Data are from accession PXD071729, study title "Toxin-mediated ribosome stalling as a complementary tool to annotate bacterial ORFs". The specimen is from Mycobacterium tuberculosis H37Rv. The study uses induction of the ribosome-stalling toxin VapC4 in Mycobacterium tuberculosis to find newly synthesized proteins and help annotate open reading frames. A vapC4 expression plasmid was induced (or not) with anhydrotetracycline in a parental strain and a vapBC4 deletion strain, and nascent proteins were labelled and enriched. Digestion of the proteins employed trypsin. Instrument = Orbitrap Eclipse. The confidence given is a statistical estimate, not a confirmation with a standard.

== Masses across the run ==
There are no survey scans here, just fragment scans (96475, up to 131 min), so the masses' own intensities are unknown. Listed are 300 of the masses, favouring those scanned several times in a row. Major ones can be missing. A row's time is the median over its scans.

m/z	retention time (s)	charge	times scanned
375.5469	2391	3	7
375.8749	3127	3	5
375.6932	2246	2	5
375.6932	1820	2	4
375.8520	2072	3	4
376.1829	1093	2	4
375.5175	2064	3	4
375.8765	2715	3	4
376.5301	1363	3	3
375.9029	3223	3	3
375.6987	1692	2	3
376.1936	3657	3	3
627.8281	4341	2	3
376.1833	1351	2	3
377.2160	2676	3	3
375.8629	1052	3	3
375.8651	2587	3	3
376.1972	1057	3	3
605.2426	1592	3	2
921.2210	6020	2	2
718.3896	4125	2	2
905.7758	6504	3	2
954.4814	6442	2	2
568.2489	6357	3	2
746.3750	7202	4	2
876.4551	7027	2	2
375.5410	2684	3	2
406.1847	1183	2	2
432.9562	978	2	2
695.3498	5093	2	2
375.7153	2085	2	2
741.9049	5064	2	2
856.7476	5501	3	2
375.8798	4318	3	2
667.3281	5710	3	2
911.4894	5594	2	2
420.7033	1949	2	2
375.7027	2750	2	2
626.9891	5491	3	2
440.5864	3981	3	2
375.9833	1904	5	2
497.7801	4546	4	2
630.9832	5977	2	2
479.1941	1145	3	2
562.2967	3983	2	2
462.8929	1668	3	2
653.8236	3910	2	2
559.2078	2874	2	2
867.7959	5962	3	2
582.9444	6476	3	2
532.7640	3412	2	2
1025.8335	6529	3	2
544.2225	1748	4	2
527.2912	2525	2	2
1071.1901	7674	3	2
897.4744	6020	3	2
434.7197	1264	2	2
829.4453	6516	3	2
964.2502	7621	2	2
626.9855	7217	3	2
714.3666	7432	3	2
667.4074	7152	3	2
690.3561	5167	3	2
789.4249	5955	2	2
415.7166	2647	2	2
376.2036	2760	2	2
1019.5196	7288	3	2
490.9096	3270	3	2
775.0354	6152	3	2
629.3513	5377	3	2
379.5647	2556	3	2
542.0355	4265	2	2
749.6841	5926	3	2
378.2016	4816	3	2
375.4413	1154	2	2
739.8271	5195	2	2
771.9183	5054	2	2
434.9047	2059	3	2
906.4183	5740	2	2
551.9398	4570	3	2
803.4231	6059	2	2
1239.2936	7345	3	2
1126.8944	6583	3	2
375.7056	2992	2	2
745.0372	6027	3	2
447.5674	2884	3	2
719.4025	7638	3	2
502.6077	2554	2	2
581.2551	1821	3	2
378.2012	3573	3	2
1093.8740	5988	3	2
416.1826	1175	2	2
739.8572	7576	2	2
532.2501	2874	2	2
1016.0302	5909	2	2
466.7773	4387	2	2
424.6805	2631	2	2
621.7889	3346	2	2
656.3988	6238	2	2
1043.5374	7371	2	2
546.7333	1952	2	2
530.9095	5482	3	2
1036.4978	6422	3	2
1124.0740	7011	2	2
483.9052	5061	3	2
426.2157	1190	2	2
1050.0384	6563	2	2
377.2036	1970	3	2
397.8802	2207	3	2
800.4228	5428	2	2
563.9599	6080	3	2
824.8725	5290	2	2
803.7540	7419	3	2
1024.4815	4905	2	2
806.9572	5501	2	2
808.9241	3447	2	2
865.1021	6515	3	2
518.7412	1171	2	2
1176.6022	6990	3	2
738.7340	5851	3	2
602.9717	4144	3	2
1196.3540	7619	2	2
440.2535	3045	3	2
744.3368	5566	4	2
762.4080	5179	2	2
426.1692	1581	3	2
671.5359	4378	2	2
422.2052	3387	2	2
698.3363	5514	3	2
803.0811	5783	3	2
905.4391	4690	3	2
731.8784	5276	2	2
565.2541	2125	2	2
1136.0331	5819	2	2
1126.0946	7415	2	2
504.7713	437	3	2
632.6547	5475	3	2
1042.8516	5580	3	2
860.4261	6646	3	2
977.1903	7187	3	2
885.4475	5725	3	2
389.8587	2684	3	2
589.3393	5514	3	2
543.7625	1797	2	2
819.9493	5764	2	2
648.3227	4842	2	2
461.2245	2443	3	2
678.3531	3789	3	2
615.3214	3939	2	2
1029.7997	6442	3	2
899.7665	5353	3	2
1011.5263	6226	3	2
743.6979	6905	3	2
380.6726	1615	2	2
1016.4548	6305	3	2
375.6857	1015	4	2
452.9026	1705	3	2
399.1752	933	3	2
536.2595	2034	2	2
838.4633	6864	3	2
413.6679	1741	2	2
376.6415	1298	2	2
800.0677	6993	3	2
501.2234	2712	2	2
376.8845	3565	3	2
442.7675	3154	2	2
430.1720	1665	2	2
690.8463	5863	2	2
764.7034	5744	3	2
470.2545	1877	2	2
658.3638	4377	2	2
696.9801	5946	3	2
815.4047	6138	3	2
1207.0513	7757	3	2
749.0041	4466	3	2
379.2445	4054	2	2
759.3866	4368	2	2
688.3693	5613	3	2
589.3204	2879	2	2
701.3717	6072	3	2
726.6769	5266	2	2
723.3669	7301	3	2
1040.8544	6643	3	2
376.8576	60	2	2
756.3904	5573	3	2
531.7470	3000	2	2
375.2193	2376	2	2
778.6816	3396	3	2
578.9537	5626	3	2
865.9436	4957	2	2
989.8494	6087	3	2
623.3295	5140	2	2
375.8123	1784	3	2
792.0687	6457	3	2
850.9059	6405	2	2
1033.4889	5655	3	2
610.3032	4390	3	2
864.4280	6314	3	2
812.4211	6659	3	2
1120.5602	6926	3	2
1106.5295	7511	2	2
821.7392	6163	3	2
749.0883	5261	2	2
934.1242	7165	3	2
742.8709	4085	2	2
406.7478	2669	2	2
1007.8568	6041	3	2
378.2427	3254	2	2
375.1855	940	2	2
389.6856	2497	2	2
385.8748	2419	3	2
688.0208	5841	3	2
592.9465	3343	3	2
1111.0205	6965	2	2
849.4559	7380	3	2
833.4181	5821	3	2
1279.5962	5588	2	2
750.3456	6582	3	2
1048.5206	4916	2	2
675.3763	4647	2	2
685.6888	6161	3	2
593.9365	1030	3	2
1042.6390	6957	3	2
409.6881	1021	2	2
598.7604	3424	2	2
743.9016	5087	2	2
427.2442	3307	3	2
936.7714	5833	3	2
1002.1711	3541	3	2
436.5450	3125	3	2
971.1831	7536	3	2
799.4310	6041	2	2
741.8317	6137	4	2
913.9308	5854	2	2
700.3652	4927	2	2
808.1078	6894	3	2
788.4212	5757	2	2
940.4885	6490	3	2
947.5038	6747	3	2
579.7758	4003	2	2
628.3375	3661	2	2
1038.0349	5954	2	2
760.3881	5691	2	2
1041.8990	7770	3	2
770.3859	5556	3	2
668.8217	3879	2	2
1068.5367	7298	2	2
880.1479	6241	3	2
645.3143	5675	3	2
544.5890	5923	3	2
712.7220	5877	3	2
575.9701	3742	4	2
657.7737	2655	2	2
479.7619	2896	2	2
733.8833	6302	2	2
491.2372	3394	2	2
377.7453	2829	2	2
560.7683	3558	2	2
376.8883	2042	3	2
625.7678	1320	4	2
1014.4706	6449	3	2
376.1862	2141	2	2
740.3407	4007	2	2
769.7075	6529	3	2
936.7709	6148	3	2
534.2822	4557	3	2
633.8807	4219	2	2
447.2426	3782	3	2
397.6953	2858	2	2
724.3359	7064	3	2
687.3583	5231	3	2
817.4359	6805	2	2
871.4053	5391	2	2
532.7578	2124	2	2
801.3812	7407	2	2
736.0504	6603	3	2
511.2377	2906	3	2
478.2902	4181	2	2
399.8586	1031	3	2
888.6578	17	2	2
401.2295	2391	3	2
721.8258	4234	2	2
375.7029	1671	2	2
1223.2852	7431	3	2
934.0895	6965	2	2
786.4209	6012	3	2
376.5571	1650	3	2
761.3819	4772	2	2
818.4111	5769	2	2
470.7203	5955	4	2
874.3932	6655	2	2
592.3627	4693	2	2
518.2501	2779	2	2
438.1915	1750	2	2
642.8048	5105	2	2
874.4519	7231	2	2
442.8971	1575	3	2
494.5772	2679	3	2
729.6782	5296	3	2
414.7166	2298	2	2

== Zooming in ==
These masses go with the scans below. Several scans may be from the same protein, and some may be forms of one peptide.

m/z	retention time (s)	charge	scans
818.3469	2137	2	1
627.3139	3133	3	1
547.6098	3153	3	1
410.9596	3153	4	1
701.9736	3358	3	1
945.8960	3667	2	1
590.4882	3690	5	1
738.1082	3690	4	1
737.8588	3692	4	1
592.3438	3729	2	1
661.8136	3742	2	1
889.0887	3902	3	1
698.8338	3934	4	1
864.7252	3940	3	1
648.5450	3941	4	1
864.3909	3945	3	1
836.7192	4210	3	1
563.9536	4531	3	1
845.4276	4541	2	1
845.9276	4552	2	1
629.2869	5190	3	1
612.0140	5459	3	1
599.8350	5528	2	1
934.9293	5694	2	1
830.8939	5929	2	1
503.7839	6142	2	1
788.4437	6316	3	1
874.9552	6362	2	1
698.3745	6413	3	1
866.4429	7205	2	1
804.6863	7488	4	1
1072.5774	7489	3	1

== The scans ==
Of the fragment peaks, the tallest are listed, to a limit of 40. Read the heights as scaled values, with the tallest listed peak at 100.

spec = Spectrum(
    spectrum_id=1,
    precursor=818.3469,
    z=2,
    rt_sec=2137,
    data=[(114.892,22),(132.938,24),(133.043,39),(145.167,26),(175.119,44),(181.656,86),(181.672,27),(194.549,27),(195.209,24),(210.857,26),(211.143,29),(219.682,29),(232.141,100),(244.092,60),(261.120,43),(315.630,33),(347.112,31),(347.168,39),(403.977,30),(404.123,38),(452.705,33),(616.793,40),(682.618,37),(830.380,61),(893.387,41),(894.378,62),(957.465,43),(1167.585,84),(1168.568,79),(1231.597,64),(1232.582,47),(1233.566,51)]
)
Peptide matches:
1) GGEC[+57.0215]PLQNQAM[+15.9949]SN[+0.9840]GR (fair, 80%)
Matched peaks: C(cam) immonium 133.04, y1 175.12, y2 232.14, b3 244.09, y3 347.17, b4 404.12, y11²⁺ 616.79, y8-CH4SO 830.38, y8 894.38, y11-CH4SO 1168.57, y11 1232.58

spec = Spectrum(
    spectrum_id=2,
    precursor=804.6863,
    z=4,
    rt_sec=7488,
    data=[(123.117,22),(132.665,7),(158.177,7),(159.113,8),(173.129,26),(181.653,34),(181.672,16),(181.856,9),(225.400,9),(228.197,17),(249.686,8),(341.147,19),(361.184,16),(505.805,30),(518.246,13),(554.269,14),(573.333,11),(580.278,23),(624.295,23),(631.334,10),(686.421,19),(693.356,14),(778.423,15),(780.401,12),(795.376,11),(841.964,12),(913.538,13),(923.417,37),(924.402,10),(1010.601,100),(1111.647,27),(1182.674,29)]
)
Peptide matches:
1) TVPGGEPAALDDLATGAVGDLLATPGAVIIVGER (tentative, 60%)
Matched peaks: a2 173.13, int. PGGE 341.15, y3 361.18, y10²⁺ 505.81, y5 573.33, y6 686.42, y9 913.54, y10 1010.60, y11 1111.65, y12 1182.67

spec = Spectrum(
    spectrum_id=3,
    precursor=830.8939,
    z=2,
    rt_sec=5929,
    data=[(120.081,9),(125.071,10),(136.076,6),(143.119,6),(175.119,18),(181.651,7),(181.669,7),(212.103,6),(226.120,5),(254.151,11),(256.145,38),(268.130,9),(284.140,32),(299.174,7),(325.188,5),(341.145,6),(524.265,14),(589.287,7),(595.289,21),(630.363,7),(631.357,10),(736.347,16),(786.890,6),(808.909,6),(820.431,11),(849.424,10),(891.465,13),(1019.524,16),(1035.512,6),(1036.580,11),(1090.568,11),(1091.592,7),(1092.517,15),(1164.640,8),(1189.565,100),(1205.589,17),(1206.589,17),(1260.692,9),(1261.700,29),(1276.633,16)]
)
Peptide matches:
1) STPWPGGELPDWYR (good, 90%)
Matched peaks: Y immonium 136.08, y1 175.12, int. PGG 212.10, b3-H2O 268.13, int. PGGE 341.15, y3 524.27, y10²⁺ 595.29, y5 736.35, y6 849.42, y9 1092.52, y10 1189.57

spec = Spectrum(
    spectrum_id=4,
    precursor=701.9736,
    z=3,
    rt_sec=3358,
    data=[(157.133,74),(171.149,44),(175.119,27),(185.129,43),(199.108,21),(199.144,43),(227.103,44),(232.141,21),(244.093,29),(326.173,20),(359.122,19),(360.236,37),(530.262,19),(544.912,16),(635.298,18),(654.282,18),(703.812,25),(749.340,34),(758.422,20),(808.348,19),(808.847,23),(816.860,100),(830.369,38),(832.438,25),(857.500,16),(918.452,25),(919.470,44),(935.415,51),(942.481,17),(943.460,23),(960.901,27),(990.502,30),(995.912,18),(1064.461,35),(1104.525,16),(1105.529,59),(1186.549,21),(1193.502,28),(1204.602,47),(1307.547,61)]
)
Peptide matches:
1) LAGDDPEVNEEWNC[+57.0215]DKGR (firm, 99%)
Matched peaks: a2 157.13, y1 175.12, b2 185.13, int. PE-CO 199.11, int. PE 227.10, y2 232.14, int. NE 244.09, int. PEV 326.17, int. AGDD 359.12, y3 360.24, y5 635.30, y10²⁺ 654.28, y11²⁺ 703.81, y6 749.34, y13-NH3²⁺ 808.35, y13-NH3²⁺ M+1 808.85, y13²⁺ 816.86, y7 935.42, y17²⁺ 995.91, y8 1064.46, y9 1193.50, y10 1307.55

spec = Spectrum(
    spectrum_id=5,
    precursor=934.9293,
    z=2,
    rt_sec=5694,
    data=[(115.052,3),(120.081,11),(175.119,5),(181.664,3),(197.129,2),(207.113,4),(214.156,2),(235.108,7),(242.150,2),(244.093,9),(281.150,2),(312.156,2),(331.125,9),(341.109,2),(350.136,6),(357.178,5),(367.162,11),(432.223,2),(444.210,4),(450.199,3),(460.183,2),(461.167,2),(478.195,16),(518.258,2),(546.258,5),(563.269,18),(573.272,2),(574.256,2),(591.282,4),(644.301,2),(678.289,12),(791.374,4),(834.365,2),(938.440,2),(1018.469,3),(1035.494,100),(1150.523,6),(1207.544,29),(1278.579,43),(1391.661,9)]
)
Peptide matches:
1) FSDQIAGDPFIDMQER (firm, 99%)
Matched peaks: F immonium 120.08, y1 175.12, a2 207.11, int. QI-CO 214.16, b2 235.11, int. QI 242.15, int. DQ 244.09, int. SDQ 331.13, b3 350.14, int. DQI 357.18, y3 432.22, int. SDQI 444.21, a4 450.20, b4-H2O 460.18, b4-NH3 461.17, b4 478.20, b5-H2O 573.27, b5-NH3 574.26, b5 591.28, b6-H2O 644.30, y5 678.29, y6 791.37, b8 834.37, y7 938.44, y8-NH3 1018.47, y8 1035.49, y9 1150.52, y10 1207.54, y11 1278.58, y12 1391.66

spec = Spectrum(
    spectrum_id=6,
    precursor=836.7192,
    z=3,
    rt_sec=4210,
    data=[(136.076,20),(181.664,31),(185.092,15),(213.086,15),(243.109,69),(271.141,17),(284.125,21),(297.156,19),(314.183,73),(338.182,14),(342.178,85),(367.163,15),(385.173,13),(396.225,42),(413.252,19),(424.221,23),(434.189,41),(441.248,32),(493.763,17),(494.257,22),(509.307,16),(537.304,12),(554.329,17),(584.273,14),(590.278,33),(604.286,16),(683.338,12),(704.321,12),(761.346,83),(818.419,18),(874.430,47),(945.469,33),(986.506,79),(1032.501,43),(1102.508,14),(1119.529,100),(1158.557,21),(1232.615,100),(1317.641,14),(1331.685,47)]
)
Peptide matches:
1) DPATAQVC[+57.0215]VYSSAGDPATLHEYR (good, 90%)
Matched peaks: Y immonium 136.08, a2 185.09, b2 213.09, b3 284.13, y2 338.18, b4-H2O 367.16, b4 385.17, y8²⁺ 493.76, b6 584.27, y4 604.29, b7 683.34, y6 818.42, y8 986.51, y10 1158.56
Likely interfering peptide: AGNVVLSSAIGNGVGDDK [z=2] - b3 243.11, b4 342.18, y4 434.19, b5 441.25, b6 554.33, y6 590.28, y7 704.32, y8 761.35, y9 874.43, y10 945.47, y11 1032.50, y12 1119.53, y13 1232.62, y14 1331.69

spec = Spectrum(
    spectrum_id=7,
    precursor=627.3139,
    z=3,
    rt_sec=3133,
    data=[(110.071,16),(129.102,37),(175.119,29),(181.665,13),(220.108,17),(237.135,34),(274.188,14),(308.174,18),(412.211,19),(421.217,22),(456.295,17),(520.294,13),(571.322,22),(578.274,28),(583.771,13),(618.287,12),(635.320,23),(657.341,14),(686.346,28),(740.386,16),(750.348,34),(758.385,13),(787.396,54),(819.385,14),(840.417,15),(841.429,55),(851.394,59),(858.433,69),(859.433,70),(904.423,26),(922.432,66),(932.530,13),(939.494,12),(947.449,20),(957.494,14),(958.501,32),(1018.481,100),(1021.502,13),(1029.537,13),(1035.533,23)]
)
Peptide matches:
1) KPLASC[+57.0215]TTVATDDM[+15.9949]VVR (firm, 99%)
Matched peaks: y1 175.12, y2 274.19, b8-H2O²⁺ 421.22, y4-CH4SO 456.30, y4 520.29, y5-CH4SO 571.32, y5-NH3 618.29, y5 635.32, b6 657.34, y6-CH4SO 686.35, b7-H2O 740.39, y6 750.35, b7 758.39, y7-CH4SO 787.40, y15-NH3²⁺ 819.39, b8-H2O 841.43, y7 851.39, y8-CH4SO 858.43, b8 859.43, y8-H2O 904.42, y8 922.43, b9 958.50, y9 1021.50, b10 1029.54

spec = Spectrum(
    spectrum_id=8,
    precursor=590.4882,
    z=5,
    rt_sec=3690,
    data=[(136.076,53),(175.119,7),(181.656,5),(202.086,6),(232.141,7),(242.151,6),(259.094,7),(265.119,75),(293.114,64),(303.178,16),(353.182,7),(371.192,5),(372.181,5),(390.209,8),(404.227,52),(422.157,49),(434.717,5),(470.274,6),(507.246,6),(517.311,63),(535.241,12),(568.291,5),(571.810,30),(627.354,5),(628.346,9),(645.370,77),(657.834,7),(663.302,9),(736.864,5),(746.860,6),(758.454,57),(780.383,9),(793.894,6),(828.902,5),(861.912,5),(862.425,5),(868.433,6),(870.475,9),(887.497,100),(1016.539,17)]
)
Peptide matches:
1) AGRDPATAQVC[+57.0215]VYSSAGDPATLHEYRR (good, 90%)
Matched peaks: Y immonium 136.08, y1 175.12, y5-NH3²⁺ 372.18, b9²⁺ 434.72, b6 568.29, y9²⁺ 571.81, y11²⁺ 657.83, y13²⁺ 736.86, y14²⁺ 780.38, y15²⁺ 861.91, b9 868.43
Likely interfering peptide: YEELQITAGR [z=2] - y2 232.14, b2 293.11, y3 303.18, y4 404.23, b3 422.16, y5 517.31, b4 535.24, y6 645.37, b5 663.30, y7 758.45, y8 887.50, y9 1016.54

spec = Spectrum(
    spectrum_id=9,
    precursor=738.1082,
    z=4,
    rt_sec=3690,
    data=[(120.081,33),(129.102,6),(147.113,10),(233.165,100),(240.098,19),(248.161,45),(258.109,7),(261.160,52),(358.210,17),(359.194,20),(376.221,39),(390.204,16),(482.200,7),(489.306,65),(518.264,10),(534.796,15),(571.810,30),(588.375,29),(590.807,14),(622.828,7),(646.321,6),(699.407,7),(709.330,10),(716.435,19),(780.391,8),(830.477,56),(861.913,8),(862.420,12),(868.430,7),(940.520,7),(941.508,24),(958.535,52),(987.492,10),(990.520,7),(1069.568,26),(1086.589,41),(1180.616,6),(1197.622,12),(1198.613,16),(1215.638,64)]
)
Peptide matches:
1) AGRDPATAQVC[+57.0215]VYSSAGDPATLHEYRR as its M+1 isotope (tentative, 60%)
Matched peaks: y9²⁺ 571.81, y14²⁺ 780.39, y15²⁺ 861.91, y15²⁺ M+1 862.42, b9 868.43

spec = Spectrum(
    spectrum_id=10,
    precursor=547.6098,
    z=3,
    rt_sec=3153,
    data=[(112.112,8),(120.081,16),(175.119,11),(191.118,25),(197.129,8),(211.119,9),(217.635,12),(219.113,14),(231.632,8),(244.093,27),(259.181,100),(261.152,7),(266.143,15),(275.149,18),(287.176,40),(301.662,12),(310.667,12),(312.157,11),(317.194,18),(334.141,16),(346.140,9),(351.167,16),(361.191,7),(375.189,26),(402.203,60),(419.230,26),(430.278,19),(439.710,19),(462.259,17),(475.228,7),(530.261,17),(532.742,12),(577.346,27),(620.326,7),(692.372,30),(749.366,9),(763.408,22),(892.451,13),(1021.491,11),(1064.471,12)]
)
Peptide matches:
1) ARPHSAEEADFLAAR (firm, 99%)
Matched peaks: F immonium 120.08, y1 175.12, b2-NH3 211.12, b4²⁺ 231.63, b5-H2O²⁺ 266.14, b5²⁺ 275.15, b6-H2O²⁺ 301.66, b6²⁺ 310.67, y3 317.19, int. ADF 334.14, b7²⁺ 375.19, y4 430.28, b8²⁺ 439.71, b4 462.26, b9²⁺ 475.23, b10²⁺ 532.74, y5 577.35, b6 620.33, y6 692.37, b7 749.37, y7 763.41, y8 892.45, y9 1021.49, b10 1064.47

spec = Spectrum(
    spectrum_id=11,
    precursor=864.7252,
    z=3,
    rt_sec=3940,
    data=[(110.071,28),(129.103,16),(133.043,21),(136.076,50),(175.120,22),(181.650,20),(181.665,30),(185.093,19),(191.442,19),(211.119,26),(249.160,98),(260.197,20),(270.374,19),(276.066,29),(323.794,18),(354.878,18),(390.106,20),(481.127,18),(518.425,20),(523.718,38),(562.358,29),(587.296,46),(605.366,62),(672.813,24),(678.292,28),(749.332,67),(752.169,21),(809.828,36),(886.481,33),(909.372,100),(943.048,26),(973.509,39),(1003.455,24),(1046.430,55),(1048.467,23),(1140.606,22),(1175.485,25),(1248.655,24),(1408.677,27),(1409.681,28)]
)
Peptide matches:
1) ARPFDLVSSPSVC[+57.0215]EHC[+57.0215]ASGC[+57.0215]AQR as its M+1 isotope (good, 90%)
Matched peaks: H immonium 110.07, C(cam) immonium 133.04, y1 175.12, int. SP 185.09, b2-NH3 211.12, y9²⁺ 523.72, b5 587.30, y6 678.29, y7 749.33, y14²⁺ 809.83, b8 886.48, y8 909.37, b9 973.51, y9 1046.43, y10 1175.49

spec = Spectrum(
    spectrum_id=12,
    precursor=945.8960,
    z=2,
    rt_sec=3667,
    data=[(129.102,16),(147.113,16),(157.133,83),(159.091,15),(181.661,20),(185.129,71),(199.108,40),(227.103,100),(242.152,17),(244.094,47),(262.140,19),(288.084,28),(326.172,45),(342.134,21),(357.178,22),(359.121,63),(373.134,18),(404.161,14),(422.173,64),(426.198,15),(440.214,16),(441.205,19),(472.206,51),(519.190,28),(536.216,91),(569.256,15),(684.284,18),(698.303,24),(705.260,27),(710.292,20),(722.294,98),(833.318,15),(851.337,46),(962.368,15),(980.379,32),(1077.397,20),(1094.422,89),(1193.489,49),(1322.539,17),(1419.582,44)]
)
Against scan 4, the neutral mass is about 213.12 Da lighter. The peaks in common include that scan's b2. Shifted by that mass: scan 4's y3 to 147.11 (y1 here), y5 to 422.17 (y3 here), y6 to 536.22 (y4 here), y7 to 722.29 (y5 here), y8 to 851.34 (y6 here).
Peptide matches:
1) LAGDDPEVNEEWNC[+57.0215]DK (firm, 99%)
Matched peaks: y1-H2O 129.10, y1 147.11, a2 157.13, W immonium 159.09, b2 185.13, int. PE-CO 199.11, int. PE 227.10, b3 242.15, int. NE 244.09, y2 262.14, int. GDD 288.08, int. PEV 326.17, b4 357.18, int. AGDD 359.12, int. NEE 373.13, y3-H2O 404.16, y3 422.17, int. PEVN 440.21, b5 472.21, y4-NH3 519.19, y4 536.22, b6 569.26, b7 698.30, y5-NH3 705.26, y11²⁺ 710.29, y5 722.29, y6-H2O 833.32, y6 851.34, y7-H2O 962.37, y7 980.38, y8-NH3 1077.40, y8 1094.42, y9 1193.49, y10 1322.54, y11 1419.58

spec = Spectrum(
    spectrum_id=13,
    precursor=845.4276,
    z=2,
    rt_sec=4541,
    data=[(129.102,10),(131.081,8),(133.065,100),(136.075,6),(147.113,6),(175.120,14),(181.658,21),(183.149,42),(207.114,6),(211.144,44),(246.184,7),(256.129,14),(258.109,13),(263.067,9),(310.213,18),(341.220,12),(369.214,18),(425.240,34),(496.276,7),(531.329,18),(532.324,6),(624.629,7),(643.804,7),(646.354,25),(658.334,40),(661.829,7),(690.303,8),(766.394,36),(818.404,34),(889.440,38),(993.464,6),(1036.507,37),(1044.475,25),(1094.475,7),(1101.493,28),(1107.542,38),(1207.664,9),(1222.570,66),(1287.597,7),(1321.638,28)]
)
Peptide matches:
1) SAPLVDAFAGDDREVK (firm, 99%)
Matched peaks: y1-H2O 129.10, a2 131.08, y1 147.11, int. PL-CO 183.15, int. PL 211.14, y2 246.18, b3 256.13, int. PLV 310.21, a4 341.22, b4 369.21, int. PLVD 425.24, int. PLVDA 496.28, y4 531.33, y5 646.35, y14²⁺ 766.39, y7 818.40, y8 889.44, y9 1036.51, y10 1107.54, y11 1222.57, y12 1321.64
Likely interfering peptide: AADM[+15.9949]WGPSSDPAWER [z=2] - y1 175.12, b3 258.11, y5 658.33, y9 1044.48, y10 1101.49

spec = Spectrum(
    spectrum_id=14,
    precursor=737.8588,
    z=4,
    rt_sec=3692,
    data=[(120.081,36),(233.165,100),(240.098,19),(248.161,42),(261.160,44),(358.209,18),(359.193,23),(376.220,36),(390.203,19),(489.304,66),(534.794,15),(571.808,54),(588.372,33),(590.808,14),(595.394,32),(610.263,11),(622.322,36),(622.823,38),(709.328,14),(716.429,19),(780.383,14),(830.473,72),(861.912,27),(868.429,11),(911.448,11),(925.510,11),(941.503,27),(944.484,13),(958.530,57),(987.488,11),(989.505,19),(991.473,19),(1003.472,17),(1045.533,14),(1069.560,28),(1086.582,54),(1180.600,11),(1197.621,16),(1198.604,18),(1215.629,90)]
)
The same neutral mass as scan 8, at another charge and at about the same time. The peaks in common include scan 8's b9, y9²⁺, y14²⁺ and y15²⁺.
Peptide matches:
1) AGRDPATAQVC[+57.0215]VYSSAGDPATLHEYRR (tentative, 60%)
Matched peaks: y9²⁺ 571.81, y14²⁺ 780.38, y15²⁺ 861.91, b9 868.43, y16²⁺ 911.45, y17²⁺ 991.47
Likely interfering peptide: FLEQQNQVLQTK [z=2] - y2 248.16, b2 261.16, y3 376.22, b3 390.20, y4 489.30, y5 588.37, y6 716.43, y7 830.47, y8 958.53, b8 987.49, y10 1215.63

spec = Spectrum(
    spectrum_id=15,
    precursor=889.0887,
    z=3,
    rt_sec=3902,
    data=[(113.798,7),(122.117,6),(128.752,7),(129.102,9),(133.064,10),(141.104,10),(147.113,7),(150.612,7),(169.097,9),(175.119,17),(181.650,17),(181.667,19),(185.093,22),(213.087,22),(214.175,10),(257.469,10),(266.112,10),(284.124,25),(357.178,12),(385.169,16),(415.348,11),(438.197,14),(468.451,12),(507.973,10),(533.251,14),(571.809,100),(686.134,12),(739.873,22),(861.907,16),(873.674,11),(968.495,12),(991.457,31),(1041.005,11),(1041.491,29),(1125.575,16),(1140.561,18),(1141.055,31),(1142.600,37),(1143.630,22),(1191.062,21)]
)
Peptide matches:
1) DPATAQVC[+57.0215]VYSSAGDPATLHEYRR as its M+1 isotope (good, 90%)
Matched peaks: int. PA-CO 141.10, int. PA 169.10, y1 175.12, a2 185.09, b2 213.09, b3-H2O 266.11, b3 284.12, a4 357.18, b4 385.17, b5-H2O 438.20, y9²⁺ 571.81, y15²⁺ 861.91, y17²⁺ 991.46, y18²⁺ 1041.01, y9-NH3 1125.58, y20²⁺ 1140.56, y20²⁺ M+1 1141.06, y9 1142.60, y21²⁺ 1191.06

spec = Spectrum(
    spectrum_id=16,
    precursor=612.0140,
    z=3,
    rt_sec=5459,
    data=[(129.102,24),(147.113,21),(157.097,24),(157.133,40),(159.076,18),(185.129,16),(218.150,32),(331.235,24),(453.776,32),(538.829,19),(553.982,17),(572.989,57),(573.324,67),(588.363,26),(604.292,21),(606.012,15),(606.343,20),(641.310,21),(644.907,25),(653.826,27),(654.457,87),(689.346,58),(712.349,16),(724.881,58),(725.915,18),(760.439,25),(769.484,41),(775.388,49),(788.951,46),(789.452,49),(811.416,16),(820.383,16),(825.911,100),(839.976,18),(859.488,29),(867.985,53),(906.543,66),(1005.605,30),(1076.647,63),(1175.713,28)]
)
Peptide matches:
1) VGTGAC[+57.0215]LVAVHDPILLAK (firm, 99%)
Matched peaks: a2 129.10, y1 147.11, b2 157.10, int. LA-CO 157.13, int. GT 159.08, int. LA 185.13, y2 218.15, y3 331.24, y8²⁺ 453.78, y10²⁺ 538.83, y11²⁺ 588.36, precursor-H2O³⁺ 606.01, precursor-NH3³⁺ 606.34, b7-H2O 641.31, y12²⁺ 644.91, y6 654.46, y14²⁺ 760.44, y7 769.48, y15²⁺ 788.95, y15²⁺ M+1 789.45, b9-H2O 811.42, y17²⁺ 867.99, y8 906.54, y9 1005.61, y10 1076.65, y11 1175.71

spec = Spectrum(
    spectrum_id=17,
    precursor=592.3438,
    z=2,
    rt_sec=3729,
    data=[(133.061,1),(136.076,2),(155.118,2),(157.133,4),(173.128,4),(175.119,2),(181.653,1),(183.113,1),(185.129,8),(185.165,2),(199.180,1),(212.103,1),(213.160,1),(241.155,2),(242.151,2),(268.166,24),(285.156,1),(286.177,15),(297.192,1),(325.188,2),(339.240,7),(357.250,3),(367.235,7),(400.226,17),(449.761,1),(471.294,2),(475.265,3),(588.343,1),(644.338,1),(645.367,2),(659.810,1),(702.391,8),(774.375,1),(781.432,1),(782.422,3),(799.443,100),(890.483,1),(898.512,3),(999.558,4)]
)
Peptide matches:
1) LATVPGGLSAAAR (firm, 99%)
Matched peaks: a2 157.13, y1 175.12, b2 185.13, int. PGG 212.10, b3-H2O 268.17, b3 286.18, int. PGGL 325.19, b4-H2O 367.24, y9²⁺ 400.23, y10²⁺ 449.76, y5 475.27, y6 588.34, y7 645.37, y8 702.39, y9-H2O 781.43, y9-NH3 782.42, y9 799.44, y10 898.51, y11 999.56

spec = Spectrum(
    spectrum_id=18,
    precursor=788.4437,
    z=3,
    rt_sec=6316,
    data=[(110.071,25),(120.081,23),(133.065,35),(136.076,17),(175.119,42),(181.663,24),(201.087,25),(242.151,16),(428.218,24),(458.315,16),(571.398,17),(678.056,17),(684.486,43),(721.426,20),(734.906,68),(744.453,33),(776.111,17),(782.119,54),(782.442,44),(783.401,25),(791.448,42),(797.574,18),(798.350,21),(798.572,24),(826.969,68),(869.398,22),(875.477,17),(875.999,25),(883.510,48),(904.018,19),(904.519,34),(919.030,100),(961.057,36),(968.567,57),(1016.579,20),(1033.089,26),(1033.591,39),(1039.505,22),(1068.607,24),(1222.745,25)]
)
Peptide matches:
1) AGVAEVALALPSAGRDQVLAALDR (good, 90%)
Matched peaks: y1 175.12, b5 428.22, y14²⁺ 734.91, b9 782.44, y15²⁺ 791.45, y16²⁺ 826.97, y17²⁺ 883.51, y18²⁺ 919.03, y19²⁺ 968.57, y20²⁺ 1033.09, y20²⁺ M+1 1033.59, y21²⁺ 1068.61
Likely interfering peptide: EALQLGHNYIGTEHILLGLIR [z=3] - b2 201.09, y4 458.32, y5 571.40, y6 684.49, y7 797.57

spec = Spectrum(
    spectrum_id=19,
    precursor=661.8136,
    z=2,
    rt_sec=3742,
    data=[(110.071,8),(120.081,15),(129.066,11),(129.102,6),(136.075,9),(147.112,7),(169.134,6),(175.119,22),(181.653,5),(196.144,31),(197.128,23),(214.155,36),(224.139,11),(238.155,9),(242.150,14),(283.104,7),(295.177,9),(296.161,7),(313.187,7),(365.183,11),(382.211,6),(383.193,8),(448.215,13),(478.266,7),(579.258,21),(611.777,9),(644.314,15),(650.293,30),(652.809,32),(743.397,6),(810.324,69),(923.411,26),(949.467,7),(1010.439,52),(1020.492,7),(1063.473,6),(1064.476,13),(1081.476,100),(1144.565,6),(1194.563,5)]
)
Peptide matches:
1) QIASLC[+57.0215]AMSGER (firm, 99%)
Matched peaks: y1 175.12, a2 214.16, b2-H2O 224.14, b2 242.15, b3-H2O 295.18, b3-NH3 296.16, b3 313.19, b4-H2O 382.21, b4-NH3 383.19, y4 448.22, y5 579.26, y6 650.29, precursor-H2O²⁺ 652.81, y7 810.32, y8 923.41, y9 1010.44, y10-H2O 1063.47, y10 1081.48, y11 1194.56

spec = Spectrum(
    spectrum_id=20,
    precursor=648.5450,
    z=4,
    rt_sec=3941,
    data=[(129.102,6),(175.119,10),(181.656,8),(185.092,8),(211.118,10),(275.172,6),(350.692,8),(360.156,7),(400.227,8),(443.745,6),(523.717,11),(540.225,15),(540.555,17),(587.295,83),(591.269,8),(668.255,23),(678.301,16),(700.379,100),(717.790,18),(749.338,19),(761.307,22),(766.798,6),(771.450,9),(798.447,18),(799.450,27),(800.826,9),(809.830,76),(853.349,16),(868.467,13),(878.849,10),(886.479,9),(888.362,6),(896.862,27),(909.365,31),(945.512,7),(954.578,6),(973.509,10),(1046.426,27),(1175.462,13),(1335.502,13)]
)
Peptide matches:
1) ARPFDLVSSPSVC[+57.0215]EHC[+57.0215]ASGC[+57.0215]AQR (firm, 99%)
Matched peaks: y1 175.12, int. SP 185.09, b2-NH3 211.12, b6²⁺ 350.69, int. PFD 360.16, b7²⁺ 400.23, b8²⁺ 443.75, y9²⁺ 523.72, y14³⁺ 540.23, y14³⁺ M+1 540.56, b5 587.30, y5 591.27, y11²⁺ 668.26, y6 678.30, b6 700.38, y12²⁺ 717.79, y7 749.34, y13²⁺ 761.31, a7 771.45, b7 799.45, y14-H2O²⁺ 800.83, y14²⁺ 809.83, y15²⁺ 853.35, b8-H2O 868.47, b8 886.48, y16²⁺ 896.86, y8 909.37, a9 945.51, b9 973.51, y9 1046.43, y10 1175.46, y11 1335.50

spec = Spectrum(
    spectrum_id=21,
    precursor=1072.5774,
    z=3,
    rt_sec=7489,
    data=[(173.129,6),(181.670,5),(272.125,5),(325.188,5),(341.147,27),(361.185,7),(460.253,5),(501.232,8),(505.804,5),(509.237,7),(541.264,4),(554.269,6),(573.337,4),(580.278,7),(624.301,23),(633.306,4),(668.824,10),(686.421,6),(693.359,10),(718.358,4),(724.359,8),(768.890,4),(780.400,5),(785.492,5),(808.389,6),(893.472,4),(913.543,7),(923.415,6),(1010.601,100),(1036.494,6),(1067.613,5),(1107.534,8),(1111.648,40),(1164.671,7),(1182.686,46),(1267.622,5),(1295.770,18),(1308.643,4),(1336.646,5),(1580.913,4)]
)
Peptide matches:
1) TVPGGEPAALDDLATGAVGDLLATPGAVIIVGER (good, 90%)
Matched peaks: a2 173.13, int. VGD 272.13, int. PGAV 325.19, int. PGGE 341.15, y3 361.19, y4 460.25, y10²⁺ 505.80, int. PGGEPA 509.24, b6 541.26, y5 573.34, y6 686.42, b9 780.40, y7 785.49, b10 893.47, y9 913.54, y10 1010.60, y11 1111.65, y12-H2O 1164.67, y12 1182.69, y13 1295.77, y16 1580.91

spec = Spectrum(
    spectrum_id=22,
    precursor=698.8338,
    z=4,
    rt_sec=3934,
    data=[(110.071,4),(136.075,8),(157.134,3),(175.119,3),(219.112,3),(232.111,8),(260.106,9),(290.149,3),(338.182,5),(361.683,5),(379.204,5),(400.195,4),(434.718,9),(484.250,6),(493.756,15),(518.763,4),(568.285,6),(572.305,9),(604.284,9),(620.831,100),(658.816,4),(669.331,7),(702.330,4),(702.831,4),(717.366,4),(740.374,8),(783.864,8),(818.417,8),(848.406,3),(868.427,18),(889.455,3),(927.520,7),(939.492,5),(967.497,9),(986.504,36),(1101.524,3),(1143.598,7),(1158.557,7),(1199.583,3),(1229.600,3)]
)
Against scan 8, the neutral mass is about 156.10 Da lighter. Recurring here: that scan's b6, b9, b9²⁺ and y1. Moved by the same mass, divided by the ion's charge: that scan's y9²⁺ to 493.76 (y8²⁺ here), y13²⁺ to 658.82 (y12²⁺ here), y14²⁺ to 702.33 (y13²⁺ here), y15²⁺ to 783.86 (y14²⁺ here).
Peptide matches:
1) AGRDPATAQVC[+57.0215]VYSSAGDPATLHEYR (firm, 99%)
Matched peaks: H immonium 110.07, Y immonium 136.08, y1 175.12, int. VC[+57.0215]-CO 232.11, int. VC[+57.0215] 260.11, y2 338.18, b8-H2O²⁺ 361.68, b4 400.20, b9²⁺ 434.72, b10²⁺ 484.25, y8²⁺ 493.76, b6 568.29, y4 604.28, y12²⁺ 658.82, b7 669.33, y13²⁺ 702.33, y13²⁺ M+1 702.83, y5 717.37, b8 740.37, y14²⁺ 783.86, y6 818.42, b9 868.43, y7 889.46, b10 967.50, y8 986.50, y9 1101.52, y10 1158.56, y11 1229.60

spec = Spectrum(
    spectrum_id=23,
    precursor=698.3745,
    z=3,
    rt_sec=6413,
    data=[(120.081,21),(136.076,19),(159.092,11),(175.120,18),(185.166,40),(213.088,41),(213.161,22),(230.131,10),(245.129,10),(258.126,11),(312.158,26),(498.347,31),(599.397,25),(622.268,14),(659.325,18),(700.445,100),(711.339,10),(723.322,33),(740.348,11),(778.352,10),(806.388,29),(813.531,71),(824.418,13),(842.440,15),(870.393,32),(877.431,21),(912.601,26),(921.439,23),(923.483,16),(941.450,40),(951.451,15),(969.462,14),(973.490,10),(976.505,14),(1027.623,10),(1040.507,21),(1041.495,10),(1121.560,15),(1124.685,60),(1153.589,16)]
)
Peptide matches:
1) WAFTYATQPDVITTPLIR (firm, 99%)
Matched peaks: F immonium 120.08, Y immonium 136.08, W immonium 159.09, y1 175.12, int. PD 213.09, a2 230.13, b2 258.13, int. PDV 312.16, y4 498.35, y5 599.40, y6 700.45, b6 740.35, y7 813.53, y8 912.60, b8-H2O 951.45, b8 969.46, y9 1027.62, y10 1124.69
Likely interfering peptide: LVAAGDVDTVIVAFTDM[+15.9949]QGR [z=3] - b2 213.16, y5 622.27, y6 723.32, b9 842.44, y7 870.39, y10 1153.59

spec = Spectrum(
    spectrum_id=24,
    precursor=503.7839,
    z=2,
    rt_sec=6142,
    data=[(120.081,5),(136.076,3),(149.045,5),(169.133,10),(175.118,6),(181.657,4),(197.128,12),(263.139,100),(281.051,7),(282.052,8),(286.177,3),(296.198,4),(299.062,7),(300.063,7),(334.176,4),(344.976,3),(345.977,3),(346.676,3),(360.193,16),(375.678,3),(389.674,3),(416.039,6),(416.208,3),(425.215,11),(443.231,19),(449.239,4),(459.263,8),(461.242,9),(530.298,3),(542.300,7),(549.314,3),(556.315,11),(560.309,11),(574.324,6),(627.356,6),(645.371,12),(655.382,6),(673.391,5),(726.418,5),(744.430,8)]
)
Peptide matches:
1) VPVYTIAPF (firm, 99%)
Matched peaks: F immonium 120.08, Y immonium 136.08, a2 169.13, b2 197.13, y2 263.14, int. TIA 286.18, b3 296.20, y3 334.18, int. PVY 360.19, int. YTIA 449.24, b4 459.26, int. PVYT 461.24, y5-H2O 530.30, b5-H2O 542.30, b5 560.31, int. PVYTI 574.32, b6-H2O 655.38, b6 673.39, b7-H2O 726.42, b7 744.43

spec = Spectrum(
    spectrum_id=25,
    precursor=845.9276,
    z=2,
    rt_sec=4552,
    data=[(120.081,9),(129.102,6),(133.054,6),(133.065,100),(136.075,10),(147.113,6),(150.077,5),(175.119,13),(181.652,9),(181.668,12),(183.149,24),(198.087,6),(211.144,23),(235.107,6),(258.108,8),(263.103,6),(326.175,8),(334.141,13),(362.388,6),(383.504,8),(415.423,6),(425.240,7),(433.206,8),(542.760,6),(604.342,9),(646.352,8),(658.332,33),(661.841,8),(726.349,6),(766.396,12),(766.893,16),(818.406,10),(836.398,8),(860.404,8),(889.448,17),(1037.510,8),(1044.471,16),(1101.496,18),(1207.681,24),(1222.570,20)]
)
Peptide matches:
1) SAPLVDAFAGDDREVK as its M+1 isotope (good, 90%)
Matched peaks: F immonium 120.08, y1-H2O 129.10, y1 147.11, y5 646.35, y14²⁺ 766.40, y14²⁺ M+1 766.89, y7 818.41, y8 889.45, y11 1222.57

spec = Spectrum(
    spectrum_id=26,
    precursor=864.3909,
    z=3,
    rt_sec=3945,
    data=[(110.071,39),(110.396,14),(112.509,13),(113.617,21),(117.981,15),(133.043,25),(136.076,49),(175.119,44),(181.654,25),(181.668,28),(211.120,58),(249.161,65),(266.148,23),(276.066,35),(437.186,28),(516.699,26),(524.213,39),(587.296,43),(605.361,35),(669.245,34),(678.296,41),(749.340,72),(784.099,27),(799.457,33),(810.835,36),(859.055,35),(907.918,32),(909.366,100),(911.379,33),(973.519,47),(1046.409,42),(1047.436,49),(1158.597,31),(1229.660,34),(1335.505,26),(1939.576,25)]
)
The same neutral mass as scan 20, in a different charge state and at about the same time. The peaks in common include that scan's b7, b9, y1, y6, y7, y8, y9 and y11.
Peptide matches:
1) ARPFDLVSSPSVC[+57.0215]EHC[+57.0215]ASGC[+57.0215]AQR (good, 90%)
Matched peaks: H immonium 110.07, C(cam) immonium 133.04, y1 175.12, b2-NH3 211.12, b5 587.30, y6 678.30, y7 749.34, b7 799.46, y8 909.37, b9 973.52, y9 1046.41, y11 1335.51

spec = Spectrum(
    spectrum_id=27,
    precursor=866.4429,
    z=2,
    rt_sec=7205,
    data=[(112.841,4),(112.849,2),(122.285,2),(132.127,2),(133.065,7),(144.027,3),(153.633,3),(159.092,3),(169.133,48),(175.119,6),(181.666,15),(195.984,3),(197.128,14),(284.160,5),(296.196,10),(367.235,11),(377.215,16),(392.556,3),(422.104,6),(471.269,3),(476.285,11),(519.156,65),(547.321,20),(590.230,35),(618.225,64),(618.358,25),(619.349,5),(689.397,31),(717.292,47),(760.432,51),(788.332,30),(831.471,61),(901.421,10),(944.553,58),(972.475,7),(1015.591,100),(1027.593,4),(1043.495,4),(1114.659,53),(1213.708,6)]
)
Peptide matches:
1) C[+39.9949]YDPVVALAAAAAVTTR (fair, 70%)
Matched peaks: int. PV-CO 169.13, y1 175.12, int. PV 197.13, int. PVV 296.20, int. PVVA 367.24, y3 377.22, b3 422.10, y4 476.29, b4 519.16, y5 547.32, a5 590.23, b5 618.23, y6 618.36, y7 689.40, b6 717.29, y8 760.43, b7 788.33, y9 831.47, b8 901.42, y10 944.55, y11 1015.59, b10 1043.50, y12 1114.66

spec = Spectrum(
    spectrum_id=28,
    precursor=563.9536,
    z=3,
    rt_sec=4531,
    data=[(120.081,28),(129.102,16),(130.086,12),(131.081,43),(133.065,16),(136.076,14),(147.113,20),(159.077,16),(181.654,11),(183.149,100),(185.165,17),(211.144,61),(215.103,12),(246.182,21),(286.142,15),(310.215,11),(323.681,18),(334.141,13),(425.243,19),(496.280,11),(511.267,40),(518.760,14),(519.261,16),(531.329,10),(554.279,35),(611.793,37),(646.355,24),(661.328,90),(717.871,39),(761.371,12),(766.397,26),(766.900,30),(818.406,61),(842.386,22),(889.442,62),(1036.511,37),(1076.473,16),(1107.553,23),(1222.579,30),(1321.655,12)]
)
Same neutral mass as scan 13, in a different charge state and at about the same time. The peaks in common include that scan's y5, y7, y8, y9, y10, y11, y12 and y14²⁺.
Peptide matches:
1) SAPLVDAFAGDDREVK (firm, 99%)
Matched peaks: F immonium 120.08, y1-H2O 129.10, y1-NH3 130.09, a2 131.08, y1 147.11, b2 159.08, int. PL-CO 183.15, int. PL 211.14, int. VD 215.10, y2 246.18, int. VDA 286.14, int. PLV 310.22, y5²⁺ 323.68, int. DAF 334.14, int. PLVD 425.24, int. PLVDA 496.28, y14³⁺ 511.27, y9²⁺ 518.76, y9²⁺ M+1 519.26, y4 531.33, y10²⁺ 554.28, y11²⁺ 611.79, y5 646.36, y12²⁺ 661.33, y13²⁺ 717.87, y14²⁺ 766.40, y14²⁺ M+1 766.90, y7 818.41, y8 889.44, y9 1036.51, y10 1107.55, y11 1222.58, y12 1321.66

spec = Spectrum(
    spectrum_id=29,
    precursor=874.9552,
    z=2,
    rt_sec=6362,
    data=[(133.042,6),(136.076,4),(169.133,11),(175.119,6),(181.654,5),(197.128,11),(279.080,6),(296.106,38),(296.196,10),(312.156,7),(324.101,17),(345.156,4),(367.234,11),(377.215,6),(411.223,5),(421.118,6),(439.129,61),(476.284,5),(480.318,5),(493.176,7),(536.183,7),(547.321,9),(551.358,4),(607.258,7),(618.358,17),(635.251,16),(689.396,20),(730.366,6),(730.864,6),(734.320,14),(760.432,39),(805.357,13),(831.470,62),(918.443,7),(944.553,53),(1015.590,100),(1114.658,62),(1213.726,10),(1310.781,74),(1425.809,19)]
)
Peptide matches:
1) C[+57.0215]YDPVVALAAAAAVTTR (firm, 99%)
Matched peaks: a1 133.04, Y immonium 136.08, int. PV-CO 169.13, y1 175.12, int. PV 197.13, a2 296.11, int. PVV 296.20, int. DPV 312.16, b2 324.10, int. PVVA 367.23, y3 377.22, int. DPVV 411.22, b3-H2O 421.12, b3 439.13, y4 476.28, int. PVVAL 480.32, b4 536.18, y5 547.32, int. PVVALA 551.36, a5 607.26, y6 618.36, b5 635.25, y7 689.40, b6 734.32, y8 760.43, b7 805.36, y9 831.47, b8 918.44, y10 944.55, y11 1015.59, y12 1114.66, y13 1213.73, y14 1310.78, y15 1425.81

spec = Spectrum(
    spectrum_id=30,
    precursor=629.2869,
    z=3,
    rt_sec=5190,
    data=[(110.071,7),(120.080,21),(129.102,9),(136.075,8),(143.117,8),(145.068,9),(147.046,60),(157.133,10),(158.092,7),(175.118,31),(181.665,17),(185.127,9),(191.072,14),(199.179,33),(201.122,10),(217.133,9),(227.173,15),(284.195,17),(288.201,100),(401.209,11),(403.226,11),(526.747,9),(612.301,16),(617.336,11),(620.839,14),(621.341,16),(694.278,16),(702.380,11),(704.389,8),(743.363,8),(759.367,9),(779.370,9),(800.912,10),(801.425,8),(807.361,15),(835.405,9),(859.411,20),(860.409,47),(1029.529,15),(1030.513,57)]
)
Peptide matches:
1) FSDQIAGDPFIDM[+15.9949]QER as its M+1 isotope (tentative, 60%)
Matched peaks: F immonium 120.08, y1-NH3 158.09, y1 175.12, y5 694.28, y6-CH4SO 743.36, y13-H2O²⁺ 759.37, y6 807.36

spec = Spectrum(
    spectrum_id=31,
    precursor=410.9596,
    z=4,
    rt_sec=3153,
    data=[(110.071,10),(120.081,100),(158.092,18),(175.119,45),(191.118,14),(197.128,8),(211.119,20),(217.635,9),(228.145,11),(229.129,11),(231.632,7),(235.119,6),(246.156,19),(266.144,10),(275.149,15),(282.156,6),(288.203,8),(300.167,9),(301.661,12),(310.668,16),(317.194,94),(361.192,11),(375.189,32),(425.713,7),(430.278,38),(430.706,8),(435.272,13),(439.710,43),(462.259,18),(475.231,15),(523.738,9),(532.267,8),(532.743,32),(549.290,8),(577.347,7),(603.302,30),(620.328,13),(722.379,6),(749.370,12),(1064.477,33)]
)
The same neutral mass as scan 10, at another charge and at about the same time. Recurring here: that scan's b8²⁺, b9²⁺, b10, b10²⁺, y1, y3, y4 and y5.
Peptide matches:
1) ARPHSAEEADFLAAR (firm, 99%)
Matched peaks: H immonium 110.07, F immonium 120.08, y1-NH3 158.09, y1 175.12, b2-NH3 211.12, b2 228.15, y2-NH3 229.13, b4²⁺ 231.63, int. PH 235.12, y2 246.16, b5-H2O²⁺ 266.14, b5²⁺ 275.15, y3-NH3 300.17, b6-H2O²⁺ 301.66, b6²⁺ 310.67, y3 317.19, b7²⁺ 375.19, y4 430.28, b8-H2O²⁺ 430.71, b8²⁺ 439.71, b4 462.26, b9²⁺ 475.23, b10-H2O²⁺ 523.74, b5-NH3 532.27, b10²⁺ 532.74, b5 549.29, y5 577.35, b6-NH3 603.30, b6 620.33, b7 749.37, b10 1064.48

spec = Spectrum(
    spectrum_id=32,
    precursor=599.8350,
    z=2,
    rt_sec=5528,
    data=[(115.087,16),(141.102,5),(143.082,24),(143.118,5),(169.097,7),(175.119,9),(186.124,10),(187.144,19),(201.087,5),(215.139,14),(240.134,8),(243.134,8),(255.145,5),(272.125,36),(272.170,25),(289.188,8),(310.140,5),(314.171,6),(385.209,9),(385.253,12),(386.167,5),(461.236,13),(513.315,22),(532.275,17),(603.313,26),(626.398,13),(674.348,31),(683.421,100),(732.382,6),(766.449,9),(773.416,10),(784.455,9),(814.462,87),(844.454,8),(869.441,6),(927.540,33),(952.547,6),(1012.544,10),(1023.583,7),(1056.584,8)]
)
Peptide matches:
1) AAELMGIQIPR (firm, 99%)
Matched peaks: a2 115.09, b2 143.08, y1 175.12, int. AE 201.09, int. EL 243.13, y2-NH3 255.15, b3 272.13, y2 272.17, int. AEL 314.17, b4 385.21, y3 385.25, y4 513.32, y5 626.40, y6 683.42, y7 814.46, y8 927.54, y9 1056.58
Likely interfering peptide: TLGLIGSAAPAAVAAAGDAAK [z=3] - b2 215.14, y3 289.19, y5 461.24, y6 532.28, y7 603.31, y8 674.35, y9 773.42, b9 784.46, y10 844.45, b11 952.55, y12 1012.54, b12 1023.58

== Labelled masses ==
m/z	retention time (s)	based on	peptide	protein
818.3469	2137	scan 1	GGEC[+57.0215]PLQNQAM[+15.9949]SN[+0.9840]GR (uncertain)	nuoG, if the peptide is right
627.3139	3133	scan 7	KPLASC[+57.0215]TTVATDDM[+15.9949]VVR	nuoG
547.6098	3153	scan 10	ARPHSAEEADFLAAR	nuoG
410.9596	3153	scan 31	ARPHSAEEADFLAAR	nuoG
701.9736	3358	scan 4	LAGDDPEVNEEWNC[+57.0215]DKGR	nuoG
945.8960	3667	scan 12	LAGDDPEVNEEWNC[+57.0215]DK	nuoG
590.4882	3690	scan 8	AGRDPATAQVC[+57.0215]VYSSAGDPATLHEYRR	Conserved protein (O06216)
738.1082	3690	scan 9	AGRDPATAQVC[+57.0215]VYSSAGDPATLHEYRR as its M+1 isotope (uncertain)	Conserved protein (O06216), if the peptide is right
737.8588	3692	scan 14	AGRDPATAQVC[+57.0215]VYSSAGDPATLHEYRR (uncertain)	Conserved protein (O06216), if the peptide is right
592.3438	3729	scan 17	LATVPGGLSAAAR	nuoG
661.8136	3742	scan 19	QIASLC[+57.0215]AMSGER	Conserved protein (O06216)
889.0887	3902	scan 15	DPATAQVC[+57.0215]VYSSAGDPATLHEYRR as its M+1 isotope	Conserved protein (O06216)
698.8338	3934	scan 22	AGRDPATAQVC[+57.0215]VYSSAGDPATLHEYR	Conserved protein (O06216)
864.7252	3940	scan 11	ARPFDLVSSPSVC[+57.0215]EHC[+57.0215]ASGC[+57.0215]AQR as its M+1 isotope	nuoG
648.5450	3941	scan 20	ARPFDLVSSPSVC[+57.0215]EHC[+57.0215]ASGC[+57.0215]AQR	nuoG
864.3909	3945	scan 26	ARPFDLVSSPSVC[+57.0215]EHC[+57.0215]ASGC[+57.0215]AQR	nuoG
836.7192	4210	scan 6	DPATAQVC[+57.0215]VYSSAGDPATLHEYR	Conserved protein (O06216)
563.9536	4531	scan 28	SAPLVDAFAGDDREVK	Conserved protein (O06216)
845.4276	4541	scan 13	SAPLVDAFAGDDREVK	Conserved protein (O06216)
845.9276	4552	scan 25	SAPLVDAFAGDDREVK as its M+1 isotope	Conserved protein (O06216)
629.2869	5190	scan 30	FSDQIAGDPFIDM[+15.9949]QER as its M+1 isotope (uncertain)	nuoG, if the peptide is right
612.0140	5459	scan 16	VGTGAC[+57.0215]LVAVHDPILLAK	Conserved protein (O06216)
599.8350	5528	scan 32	AAELMGIQIPR	nuoG
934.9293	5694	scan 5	FSDQIAGDPFIDMQER	nuoG
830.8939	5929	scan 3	STPWPGGELPDWYR	Conserved protein (O06216)
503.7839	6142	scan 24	VPVYTIAPF	nuoG
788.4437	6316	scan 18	AGVAEVALALPSAGRDQVLAALDR	Conserved protein (O06216)
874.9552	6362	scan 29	C[+57.0215]YDPVVALAAAAAVTTR	Conserved protein (O06216)
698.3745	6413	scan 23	WAFTYATQPDVITTPLIR	nuoG
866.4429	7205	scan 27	C[+39.9949]YDPVVALAAAAAVTTR (uncertain)	Conserved protein (O06216), if the peptide is right
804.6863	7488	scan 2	TVPGGEPAALDDLATGAVGDLLATPGAVIIVGER (uncertain)	nuoG, if the peptide is right
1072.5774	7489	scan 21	TVPGGEPAALDDLATGAVGDLLATPGAVIIVGER	nuoG

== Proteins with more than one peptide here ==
- Scans 3, 6, 8, 13, 15, 16, 18, 19, 22, 25, 28 and 29: 10 peptides of Conserved protein (Rv2161c, O06216). These scans cover residues 44-57, 59-75, 78-107 and 219-285 of its 288 residues. Scans 9, 14 and 27 may belong here too.
- Scans 4, 5, 7, 10, 11, 12, 17, 20, 21, 23, 24, 26, 31 and 32: 11 peptides of NADH-quinone oxidoreductase subunit G (nuoG, P9WIV9). These scans cover residues 37-47, 72-88, 173-188, 228-250, 262-297, 362-376, 422-430 and 445-491 of its 806 residues. Scans 1, 2 and 30 may belong here too.